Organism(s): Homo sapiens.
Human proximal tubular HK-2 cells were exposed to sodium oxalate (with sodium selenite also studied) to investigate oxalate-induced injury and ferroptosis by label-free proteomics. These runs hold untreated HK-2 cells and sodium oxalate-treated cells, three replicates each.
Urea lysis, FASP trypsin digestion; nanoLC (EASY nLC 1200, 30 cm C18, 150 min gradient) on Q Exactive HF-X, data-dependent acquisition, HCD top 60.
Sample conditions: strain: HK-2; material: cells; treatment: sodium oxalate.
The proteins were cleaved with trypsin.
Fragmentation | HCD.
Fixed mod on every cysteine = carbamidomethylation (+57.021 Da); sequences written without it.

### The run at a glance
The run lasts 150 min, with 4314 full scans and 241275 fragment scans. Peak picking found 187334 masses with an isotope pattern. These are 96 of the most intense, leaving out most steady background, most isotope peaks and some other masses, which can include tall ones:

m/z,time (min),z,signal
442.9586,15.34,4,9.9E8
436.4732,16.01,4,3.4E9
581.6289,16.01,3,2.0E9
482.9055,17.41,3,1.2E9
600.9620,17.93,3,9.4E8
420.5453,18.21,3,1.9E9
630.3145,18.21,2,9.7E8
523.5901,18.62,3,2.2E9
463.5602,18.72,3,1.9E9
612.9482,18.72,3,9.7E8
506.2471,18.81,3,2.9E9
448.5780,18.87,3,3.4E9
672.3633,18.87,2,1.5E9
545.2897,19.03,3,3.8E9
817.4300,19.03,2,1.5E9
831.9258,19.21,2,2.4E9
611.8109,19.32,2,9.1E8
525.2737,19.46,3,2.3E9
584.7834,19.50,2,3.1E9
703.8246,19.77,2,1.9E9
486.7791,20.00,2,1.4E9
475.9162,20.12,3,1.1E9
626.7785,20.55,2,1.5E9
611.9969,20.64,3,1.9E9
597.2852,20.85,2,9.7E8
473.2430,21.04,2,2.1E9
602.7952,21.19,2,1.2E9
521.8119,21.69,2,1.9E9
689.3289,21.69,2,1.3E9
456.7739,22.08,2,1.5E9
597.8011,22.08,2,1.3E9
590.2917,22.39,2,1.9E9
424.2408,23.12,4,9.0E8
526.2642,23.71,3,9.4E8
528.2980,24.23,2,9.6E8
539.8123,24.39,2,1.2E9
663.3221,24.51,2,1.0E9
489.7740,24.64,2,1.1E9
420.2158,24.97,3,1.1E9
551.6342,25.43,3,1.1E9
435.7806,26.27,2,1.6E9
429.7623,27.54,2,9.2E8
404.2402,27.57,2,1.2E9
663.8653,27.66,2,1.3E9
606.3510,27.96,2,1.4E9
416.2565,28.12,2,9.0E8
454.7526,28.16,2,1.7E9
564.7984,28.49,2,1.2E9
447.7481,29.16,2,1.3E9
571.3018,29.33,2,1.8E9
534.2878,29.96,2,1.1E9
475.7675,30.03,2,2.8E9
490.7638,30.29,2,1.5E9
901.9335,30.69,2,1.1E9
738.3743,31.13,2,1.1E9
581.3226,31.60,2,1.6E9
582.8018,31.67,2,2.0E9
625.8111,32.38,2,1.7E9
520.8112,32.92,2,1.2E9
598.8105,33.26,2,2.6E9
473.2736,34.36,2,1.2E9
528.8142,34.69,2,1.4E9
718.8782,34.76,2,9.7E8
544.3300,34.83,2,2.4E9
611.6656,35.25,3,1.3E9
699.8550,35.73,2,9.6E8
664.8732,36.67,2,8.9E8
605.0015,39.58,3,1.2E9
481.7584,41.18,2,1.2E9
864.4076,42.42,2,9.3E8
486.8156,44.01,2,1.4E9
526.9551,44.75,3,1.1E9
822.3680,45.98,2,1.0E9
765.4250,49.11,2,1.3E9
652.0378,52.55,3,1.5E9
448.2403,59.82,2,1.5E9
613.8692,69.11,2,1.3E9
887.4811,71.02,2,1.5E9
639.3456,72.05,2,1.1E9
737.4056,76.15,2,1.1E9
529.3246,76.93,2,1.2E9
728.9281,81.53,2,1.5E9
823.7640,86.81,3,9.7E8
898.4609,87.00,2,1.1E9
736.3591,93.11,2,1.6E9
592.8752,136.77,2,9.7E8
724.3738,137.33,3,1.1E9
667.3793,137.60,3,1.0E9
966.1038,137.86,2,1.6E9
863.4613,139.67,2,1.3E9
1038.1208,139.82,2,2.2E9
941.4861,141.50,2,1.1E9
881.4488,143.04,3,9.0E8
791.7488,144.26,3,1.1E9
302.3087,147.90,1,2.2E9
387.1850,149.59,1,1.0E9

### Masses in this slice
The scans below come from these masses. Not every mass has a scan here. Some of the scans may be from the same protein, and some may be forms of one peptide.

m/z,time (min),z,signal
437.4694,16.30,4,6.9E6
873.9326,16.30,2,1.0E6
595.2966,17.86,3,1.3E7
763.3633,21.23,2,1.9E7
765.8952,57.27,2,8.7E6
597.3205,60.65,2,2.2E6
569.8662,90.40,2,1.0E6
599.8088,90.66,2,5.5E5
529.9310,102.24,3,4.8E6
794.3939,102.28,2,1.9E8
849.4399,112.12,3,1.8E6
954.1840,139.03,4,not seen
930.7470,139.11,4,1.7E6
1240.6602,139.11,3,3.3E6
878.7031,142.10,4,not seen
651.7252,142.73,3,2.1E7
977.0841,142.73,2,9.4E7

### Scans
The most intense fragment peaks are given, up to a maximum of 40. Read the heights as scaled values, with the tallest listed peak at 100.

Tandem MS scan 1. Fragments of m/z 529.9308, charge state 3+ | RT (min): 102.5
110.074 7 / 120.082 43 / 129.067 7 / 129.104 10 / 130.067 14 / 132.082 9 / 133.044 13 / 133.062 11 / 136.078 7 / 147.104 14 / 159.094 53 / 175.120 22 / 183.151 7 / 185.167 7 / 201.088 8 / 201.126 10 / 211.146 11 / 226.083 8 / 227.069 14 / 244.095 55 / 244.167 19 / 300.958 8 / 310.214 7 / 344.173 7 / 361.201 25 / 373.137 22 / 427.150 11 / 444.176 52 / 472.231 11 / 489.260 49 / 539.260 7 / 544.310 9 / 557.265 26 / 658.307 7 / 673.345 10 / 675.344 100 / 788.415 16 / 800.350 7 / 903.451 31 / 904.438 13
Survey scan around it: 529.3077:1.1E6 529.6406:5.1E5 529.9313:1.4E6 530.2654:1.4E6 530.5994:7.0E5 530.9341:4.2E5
Fragment ions: [(175.120, "y1 +R"), (361.201, "y2 +W"), (489.260, "y3 +Q"), (675.344, "y4 +W"), (788.415, "y5 +L"), (903.451, "y6 +D"), (244.095, "b2 +DQ"), (373.137, "b3 +E"), (444.176, "b4 +A"), (557.265, "b5 +I"), (800.350, "b7 +QD"), (344.173, "y2-NH3"), (472.231, "y3-NH3"), (658.307, "y4-NH3"), (226.083, "b2-H2O"), (227.069, "b2-NH3"), (427.150, "b4-NH3"), (539.260, "b5-H2O"), (201.088, "int(EA)"), (159.094, "imm. W")]
Ranked matches:
- DQEAIQDLWQWR - 99%
Source protein: Nucleophosmin (NPM1, P06748)

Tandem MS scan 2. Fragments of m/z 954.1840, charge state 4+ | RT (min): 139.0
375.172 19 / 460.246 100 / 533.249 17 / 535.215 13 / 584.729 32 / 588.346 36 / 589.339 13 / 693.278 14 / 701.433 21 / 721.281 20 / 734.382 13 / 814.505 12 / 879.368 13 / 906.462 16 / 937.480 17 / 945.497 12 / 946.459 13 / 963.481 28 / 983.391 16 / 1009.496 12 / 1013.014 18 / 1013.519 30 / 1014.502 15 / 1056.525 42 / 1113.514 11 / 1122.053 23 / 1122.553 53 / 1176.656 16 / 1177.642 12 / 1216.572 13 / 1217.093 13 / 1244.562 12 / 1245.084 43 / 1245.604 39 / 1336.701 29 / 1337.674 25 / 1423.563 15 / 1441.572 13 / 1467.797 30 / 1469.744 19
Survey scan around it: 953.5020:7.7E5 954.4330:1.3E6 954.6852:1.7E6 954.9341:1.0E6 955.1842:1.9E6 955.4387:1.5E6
Fragment ions: [(460.246, "y4"), (588.346, "y5 +K"), (701.433, "y6 +L"), (814.505, "y7 +I"), (1176.656, "y10 +SFQ"), (1336.701, "y11 +C"), (734.382, "y12 2+ +M"), (963.481, "y16 2+"), (1013.014, "y17 2+ +V"), (1056.525, "y18 2+ +S"), (1122.053, "y19 2+ +M"), (1244.562, "y22 2+ +GGM"), (533.249, "b5"), (693.278, "b6 +C"), (1113.514, "y19-NH3 2+"), (1423.563, "b14-NH3"), (375.172, "int(PNY)"), (1013.519, "y17 2+ M+1"), (1122.553, "y19 2+ M+1")]
Ranked matches:
- SAPNYCGEFDNAGGMMSVDETLMCSFQILKPSEK - 90%
Source protein: Serine/threonine-protein phosphatase PP1-beta catalytic subunit (PPP1CB, P62140)

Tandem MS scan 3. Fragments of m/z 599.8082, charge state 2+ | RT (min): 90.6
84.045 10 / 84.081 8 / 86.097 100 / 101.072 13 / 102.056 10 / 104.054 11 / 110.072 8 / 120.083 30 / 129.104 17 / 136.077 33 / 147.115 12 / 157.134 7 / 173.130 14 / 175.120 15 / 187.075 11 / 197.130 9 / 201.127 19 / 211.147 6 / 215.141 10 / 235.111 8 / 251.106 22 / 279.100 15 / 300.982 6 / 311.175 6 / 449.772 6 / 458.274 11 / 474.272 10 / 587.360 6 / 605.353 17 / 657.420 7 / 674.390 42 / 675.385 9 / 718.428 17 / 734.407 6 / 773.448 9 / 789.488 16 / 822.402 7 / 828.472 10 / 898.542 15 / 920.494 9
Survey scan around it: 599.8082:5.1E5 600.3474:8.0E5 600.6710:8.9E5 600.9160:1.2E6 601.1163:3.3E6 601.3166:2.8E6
Fragment ions: [(175.120, "y1 +R"), (458.274, "y4 +PSV"), (718.428, "y6 +LF"), (279.100, "b2 +DY"), (251.106, "a2"), (86.097, "imm. L/I"), (104.054, "imm. M"), (120.083, "imm. F"), (136.077, "imm. Y")]
Ranked matches:
- DYMALFPSVR - 75%
Source protein: Polypeptide N-acetylgalactosaminyltransferase 10 (GALNT10, Q86SR1), if the peptide is right

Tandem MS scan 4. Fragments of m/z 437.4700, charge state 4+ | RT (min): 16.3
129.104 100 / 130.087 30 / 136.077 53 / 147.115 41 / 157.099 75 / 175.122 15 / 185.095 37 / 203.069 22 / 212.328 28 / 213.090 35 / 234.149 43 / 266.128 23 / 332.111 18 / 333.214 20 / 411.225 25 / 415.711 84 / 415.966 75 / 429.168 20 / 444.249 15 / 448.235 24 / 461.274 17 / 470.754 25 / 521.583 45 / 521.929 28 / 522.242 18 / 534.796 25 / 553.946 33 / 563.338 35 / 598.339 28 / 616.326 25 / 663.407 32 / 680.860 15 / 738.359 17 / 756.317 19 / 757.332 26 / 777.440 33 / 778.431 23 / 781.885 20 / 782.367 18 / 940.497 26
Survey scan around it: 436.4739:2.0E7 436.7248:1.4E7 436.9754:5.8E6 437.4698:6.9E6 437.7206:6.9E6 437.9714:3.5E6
Fragment ions: [(147.115, "y1 +K"), (234.149, "y2 +S"), (333.214, "y3 +V"), (461.274, "y4 +Q"), (598.339, "y5 +H"), (940.497, "y8 +DNL"), (470.754, "y8 2+"), (534.796, "y9 2+ +K"), (616.326, "y10 2+ +Y"), (411.225, "y10 3+"), (680.860, "y11 2+ +E"), (738.359, "y12 2+ +D"), (781.885, "y13 2+ +S"), (521.583, "y13 3+"), (553.946, "y14 3+ +P"), (415.711, "y14 4+"), (185.095, "b2 +SP"), (129.104, "y1-H2O"), (130.087, "y1-NH3"), (444.249, "y4-NH3"), (157.099, "a2"), (203.069, "int(SD)"), (266.128, "int(HQ)"), (332.111, "int(SDE)"), (429.168, "int(PSDE)"), (136.077, "imm. Y")]
Ranked matches:
- SPSDEYKDNLHQVSK - 99%
Source protein: mRNA turnover protein 4 homolog (MRTO4, Q9UKD2)

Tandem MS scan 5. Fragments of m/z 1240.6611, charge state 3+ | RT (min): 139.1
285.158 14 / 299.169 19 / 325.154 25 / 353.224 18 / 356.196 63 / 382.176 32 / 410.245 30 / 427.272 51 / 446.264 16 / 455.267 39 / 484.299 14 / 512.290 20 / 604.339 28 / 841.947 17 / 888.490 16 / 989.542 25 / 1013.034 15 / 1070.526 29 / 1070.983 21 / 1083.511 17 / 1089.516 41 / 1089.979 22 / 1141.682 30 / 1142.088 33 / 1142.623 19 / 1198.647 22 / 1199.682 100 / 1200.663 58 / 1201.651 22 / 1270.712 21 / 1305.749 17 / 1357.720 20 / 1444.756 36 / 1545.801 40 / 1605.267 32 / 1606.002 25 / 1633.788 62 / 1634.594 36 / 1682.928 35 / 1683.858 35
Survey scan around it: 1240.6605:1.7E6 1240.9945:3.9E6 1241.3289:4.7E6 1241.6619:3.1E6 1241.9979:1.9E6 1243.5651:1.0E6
Fragment ions: [(446.264, "y4"), (604.339, "y6 +SA"), (888.490, "y9 +GQV"), (989.542, "y10 +T"), (1199.682, "y12 +PI"), (1270.712, "y13 +A"), (1357.720, "y14 +S"), (1444.756, "y15 +S"), (1545.801, "y16 +T"), (841.947, "y17 2+ +H"), (1013.034, "y21 2+"), (299.169, "b3 +GLQ"), (356.196, "b4 +G"), (455.267, "b5 +V"), (512.290, "b6 +G"), (427.272, "a5"), (285.158, "int(QGV)")]
Ranked matches:
- GLQGVGPGSNDETLLSAVASALHTSSAPITGQVSAAVEK - 90%
Source protein: Methyl-CpG-binding domain protein 2 (MBD2, Q9UBB5)

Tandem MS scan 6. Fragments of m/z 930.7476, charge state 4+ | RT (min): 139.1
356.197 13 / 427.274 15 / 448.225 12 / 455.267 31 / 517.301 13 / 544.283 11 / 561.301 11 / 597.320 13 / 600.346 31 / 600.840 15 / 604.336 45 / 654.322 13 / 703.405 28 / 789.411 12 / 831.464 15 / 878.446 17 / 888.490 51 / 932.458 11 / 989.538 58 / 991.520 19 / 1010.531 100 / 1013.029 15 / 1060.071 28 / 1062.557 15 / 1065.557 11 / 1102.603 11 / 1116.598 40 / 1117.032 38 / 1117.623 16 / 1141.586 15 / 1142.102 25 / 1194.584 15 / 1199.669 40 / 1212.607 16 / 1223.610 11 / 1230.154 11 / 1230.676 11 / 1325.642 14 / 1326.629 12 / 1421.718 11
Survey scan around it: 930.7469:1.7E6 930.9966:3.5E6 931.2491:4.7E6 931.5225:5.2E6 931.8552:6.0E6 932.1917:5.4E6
Same neutral mass as scan 5, at another charge and at about the same time. Shared peaks include scan 5's b4, b5, y6, y9, y10, y12 and y21 2+.
Fragment ions: [(517.301, "y5"), (604.336, "y6 +S"), (703.405, "y7 +V"), (831.464, "y8 +Q"), (888.490, "y9 +G"), (989.538, "y10 +T"), (1102.603, "y11 +I"), (1199.669, "y12 +P"), (600.346, "y12 2+"), (1013.029, "y21 2+"), (1062.557, "y22 2+ +V"), (1141.586, "y24 2+ +SA"), (356.197, "b4"), (455.267, "b5 +V"), (1325.642, "b14"), (1421.718, "b15-NH3")]
Ranked matches:
- GLQGVGPGSNDETLLSAVASALHTSSAPITGQVSAAVEK - 90%
Source protein: Methyl-CpG-binding domain protein 2 (MBD2, Q9UBB5)

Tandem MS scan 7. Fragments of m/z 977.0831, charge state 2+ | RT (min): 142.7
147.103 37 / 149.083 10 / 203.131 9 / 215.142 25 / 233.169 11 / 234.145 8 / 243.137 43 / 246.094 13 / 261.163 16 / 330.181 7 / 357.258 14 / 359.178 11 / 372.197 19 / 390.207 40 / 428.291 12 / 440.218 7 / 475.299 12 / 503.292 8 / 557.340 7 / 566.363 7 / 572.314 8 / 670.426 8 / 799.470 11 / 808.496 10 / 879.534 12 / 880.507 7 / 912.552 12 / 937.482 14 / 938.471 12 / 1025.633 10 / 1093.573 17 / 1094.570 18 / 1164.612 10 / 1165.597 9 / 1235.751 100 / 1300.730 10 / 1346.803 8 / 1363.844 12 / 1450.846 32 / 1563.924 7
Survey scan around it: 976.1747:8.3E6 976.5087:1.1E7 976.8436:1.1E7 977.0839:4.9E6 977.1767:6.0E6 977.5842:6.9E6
Fragment ions: [(357.258, "y3 +PLK"), (428.291, "y4 +A"), (557.340, "y5 +E"), (670.426, "y6 +L"), (799.470, "y7 +E"), (912.552, "y8 +L"), (1025.633, "y9 +L"), (1235.751, "y11 +PI"), (1363.844, "y12 +Q"), (1450.846, "y13 +S"), (1563.924, "y14 +L"), (243.137, "b2 +EI"), (390.207, "b3 +F"), (503.292, "b4 +L"), (1346.803, "y12-NH3"), (372.197, "b3-H2O"), (572.314, "b5-H2O"), (215.142, "a2"), (475.299, "a4"), (233.169, "int(IF-CO)"), (261.163, "int(IF)"), (566.363, "int(PILLE)")]
Ranked matches:
- EIFLSQPILLELEAPLK - 99%
Source protein: Serine/threonine-protein phosphatase PP1-beta catalytic subunit (PPP1CB, P62140) (or a close relative)

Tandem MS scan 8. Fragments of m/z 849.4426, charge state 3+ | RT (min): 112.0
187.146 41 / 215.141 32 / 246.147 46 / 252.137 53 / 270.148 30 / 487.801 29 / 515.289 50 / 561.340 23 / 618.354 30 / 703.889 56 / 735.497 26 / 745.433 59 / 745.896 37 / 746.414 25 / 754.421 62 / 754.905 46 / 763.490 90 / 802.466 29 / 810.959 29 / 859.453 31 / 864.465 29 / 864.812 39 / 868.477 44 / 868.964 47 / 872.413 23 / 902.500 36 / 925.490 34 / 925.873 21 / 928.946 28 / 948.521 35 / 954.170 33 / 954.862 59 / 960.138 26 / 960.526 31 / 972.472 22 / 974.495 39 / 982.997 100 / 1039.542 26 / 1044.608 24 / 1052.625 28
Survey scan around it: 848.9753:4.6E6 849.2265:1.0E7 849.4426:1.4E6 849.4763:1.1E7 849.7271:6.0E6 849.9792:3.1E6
Fragment ions: [(872.413, "y16 2+"), (928.946, "y17 2+ +L")]
Ranked matches:
- GTAFVTLLN[Deamidated]GEQAEAAINAFHQSR - 35%
- GTAFVTLLNGEQAEAAIN[Deamidated]AFHQSR - 5%
Too few site-determining ions to place the modification firmly.
Source protein: Isoform 2 of Ribonucleoprotein PTB-binding 1 (RAVER1, Q8IY67-2) (or a close relative), if the peptide is right

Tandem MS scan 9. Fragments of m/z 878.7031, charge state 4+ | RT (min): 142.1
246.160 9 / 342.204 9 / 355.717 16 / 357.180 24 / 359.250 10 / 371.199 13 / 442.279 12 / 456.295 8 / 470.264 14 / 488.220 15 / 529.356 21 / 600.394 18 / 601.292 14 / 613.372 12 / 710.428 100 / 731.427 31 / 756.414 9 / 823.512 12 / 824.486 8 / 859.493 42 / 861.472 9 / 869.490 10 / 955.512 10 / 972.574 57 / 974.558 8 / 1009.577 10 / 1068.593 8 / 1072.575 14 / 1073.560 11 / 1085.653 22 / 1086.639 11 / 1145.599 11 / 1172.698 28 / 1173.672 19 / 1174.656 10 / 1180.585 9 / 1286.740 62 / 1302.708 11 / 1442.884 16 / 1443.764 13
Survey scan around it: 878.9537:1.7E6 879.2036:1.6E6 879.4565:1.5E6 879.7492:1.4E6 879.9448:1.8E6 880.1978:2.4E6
Fragment ions: [(613.372, "y5"), (710.428, "y6 +P"), (355.717, "y6 2+"), (823.512, "y7 +L"), (342.204, "int(LLD)")]
Ranked matches:
- MLGASVATGDVITFLDSHCEANVNWLPPLLDR - 60%
Source protein: Polypeptide N-acetylgalactosaminyltransferase 10 (GALNT10, Q86SR1), if the peptide is right
Probable co-eluting peptide: IAEGVNSLLQMAGLLAR [z=2] - y2 246.160, b4 371.199, b5 470.264, y7 731.427, y8 859.493, y9 972.574, y10 1085.653, y11 1172.698, y12 1286.740

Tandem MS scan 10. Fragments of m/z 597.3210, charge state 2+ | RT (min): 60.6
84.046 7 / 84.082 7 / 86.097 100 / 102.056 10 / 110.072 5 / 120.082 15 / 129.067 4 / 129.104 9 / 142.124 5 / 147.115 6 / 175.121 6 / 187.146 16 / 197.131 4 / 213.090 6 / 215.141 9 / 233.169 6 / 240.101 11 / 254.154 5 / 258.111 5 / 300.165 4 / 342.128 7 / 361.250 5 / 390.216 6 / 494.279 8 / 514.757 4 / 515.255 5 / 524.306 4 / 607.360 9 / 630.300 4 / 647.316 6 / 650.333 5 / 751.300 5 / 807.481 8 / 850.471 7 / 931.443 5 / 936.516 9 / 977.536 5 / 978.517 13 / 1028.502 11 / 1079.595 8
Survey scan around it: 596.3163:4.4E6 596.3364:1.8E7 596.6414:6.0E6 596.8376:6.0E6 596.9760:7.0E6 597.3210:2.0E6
Fragment ions: [(175.121, "y1 +R"), (494.279, "y4 +TAF"), (607.360, "y5 +L"), (807.481, "y7 +SL"), (936.516, "y8 +E"), (258.111, "b2 +EQ"), (240.101, "b2-H2O"), (102.056, "a1"), (187.146, "int(LT-CO)"), (197.131, "int(LT-H2O)"), (215.141, "int(LT)"), (84.046, "imm. E-H2O"), (86.097, "imm. L/I"), (120.082, "imm. F")]
Ranked matches:
- EQESLLTAFR - 99%
Source protein: Ataxin-10 (ATXN10, Q9UBB4)

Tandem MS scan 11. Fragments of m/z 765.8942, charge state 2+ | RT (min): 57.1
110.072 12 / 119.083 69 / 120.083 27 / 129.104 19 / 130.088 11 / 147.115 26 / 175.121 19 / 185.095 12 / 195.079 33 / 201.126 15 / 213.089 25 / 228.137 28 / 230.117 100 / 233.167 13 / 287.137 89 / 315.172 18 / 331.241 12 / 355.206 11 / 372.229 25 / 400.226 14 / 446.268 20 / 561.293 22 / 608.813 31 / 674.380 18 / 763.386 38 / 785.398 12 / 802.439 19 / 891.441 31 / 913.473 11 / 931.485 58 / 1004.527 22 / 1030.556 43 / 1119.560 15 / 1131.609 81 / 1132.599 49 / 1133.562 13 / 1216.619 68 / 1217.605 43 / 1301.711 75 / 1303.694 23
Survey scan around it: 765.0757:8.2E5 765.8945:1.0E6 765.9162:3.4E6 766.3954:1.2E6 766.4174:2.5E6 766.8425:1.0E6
Fragment ions: [(175.121, "y1 +R"), (763.386, "y6"), (891.441, "y7 +Q"), (1004.527, "y8 +L"), (1119.560, "y9 +D"), (1216.619, "y10 +P"), (608.813, "y10 2+"), (228.137, "b3 +GGL"), (315.172, "b4 +S")]
Ranked matches:
- GGLSPDLQSMEQIR - 99%
Source protein: Serine/threonine-protein phosphatase PP1-beta catalytic subunit (PPP1CB, P62140) (or a close relative)

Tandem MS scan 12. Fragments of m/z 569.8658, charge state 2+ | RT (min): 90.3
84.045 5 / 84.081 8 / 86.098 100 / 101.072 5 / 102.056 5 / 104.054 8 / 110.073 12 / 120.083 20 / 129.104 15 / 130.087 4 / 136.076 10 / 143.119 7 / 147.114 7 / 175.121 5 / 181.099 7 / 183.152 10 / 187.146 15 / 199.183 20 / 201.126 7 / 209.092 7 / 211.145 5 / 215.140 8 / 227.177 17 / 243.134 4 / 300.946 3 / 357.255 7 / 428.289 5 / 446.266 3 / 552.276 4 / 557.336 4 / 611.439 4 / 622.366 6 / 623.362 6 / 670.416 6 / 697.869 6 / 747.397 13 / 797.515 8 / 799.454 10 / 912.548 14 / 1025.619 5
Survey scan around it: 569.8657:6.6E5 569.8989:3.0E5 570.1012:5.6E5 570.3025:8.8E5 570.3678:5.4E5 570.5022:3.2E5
Compared with scan 7, this peptide measures about 814.43 Da lighter. The peaks in common include scan 7's y3, y4, y5, y6, y7, y8 and y9.
Fragment ions: [(147.114, "y1 +K"), (357.255, "y3 +PL"), (428.289, "y4 +A"), (557.336, "y5 +E"), (670.416, "y6 +L"), (799.454, "y7 +E"), (912.548, "y8 +L"), (1025.619, "y9 +L"), (227.177, "b2 +IL"), (129.104, "y1-H2O"), (130.087, "y1-NH3"), (199.183, "a2"), (183.152, "int(PL-CO)"), (211.145, "int(PL)"), (215.140, "int(LE-CO)"), (243.134, "int(LE)"), (84.045, "imm. E-H2O"), (84.081, "imm. K-NH3"), (86.098, "imm. L/I"), (102.056, "imm. E")]
Ranked matches:
- ILLELEAPLK - 99%
Source protein: Serine/threonine-protein phosphatase PP1-beta catalytic subunit (PPP1CB, P62140) (or a close relative)

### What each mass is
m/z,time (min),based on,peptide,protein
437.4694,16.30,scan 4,SPSDEYKDNLHQVSK,MRTO4
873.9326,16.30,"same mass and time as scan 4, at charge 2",SPSDEYKDNLHQVSK,MRTO4
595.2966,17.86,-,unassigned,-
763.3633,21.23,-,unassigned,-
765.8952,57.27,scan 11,GGLSPDLQSMEQIR,PPP1CB (or a close relative)
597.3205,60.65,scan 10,EQESLLTAFR,ATXN10
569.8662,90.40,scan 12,ILLELEAPLK,PPP1CB (or a close relative)
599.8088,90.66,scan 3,DYMALFPSVR (uncertain),"GALNT10, if the peptide is right"
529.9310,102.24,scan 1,DQEAIQDLWQWR,NPM1
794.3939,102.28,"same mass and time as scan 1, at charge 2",DQEAIQDLWQWR,NPM1
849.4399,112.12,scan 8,GTAFVTLLN[Deamidated]GEQAEAAINAFHQSR (only a guess),"RAVER1 (or a close relative), if the peptide is right"
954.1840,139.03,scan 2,SAPNYCGEFDNAGGMMSVDETLMCSFQILKPSEK,PPP1CB
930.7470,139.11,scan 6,GLQGVGPGSNDETLLSAVASALHTSSAPITGQVSAAVEK,MBD2
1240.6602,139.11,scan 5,GLQGVGPGSNDETLLSAVASALHTSSAPITGQVSAAVEK,MBD2
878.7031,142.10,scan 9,MLGASVATGDVITFLDSHCEANVNWLPPLLDR (uncertain),"GALNT10, if the peptide is right"
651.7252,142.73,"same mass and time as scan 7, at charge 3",EIFLSQPILLELEAPLK,PPP1CB (or a close relative)
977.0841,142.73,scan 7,EIFLSQPILLELEAPLK,PPP1CB (or a close relative)

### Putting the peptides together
- Scans 2, 7, 11 and 12: 4 peptides of Serine/threonine-protein phosphatase PP1-beta catalytic subunit (PPP1CB, P62140). These scans cover residues 43-59, 173-186 and 267-300 of its 327 residues. 3 of the peptides could also come from a close relative.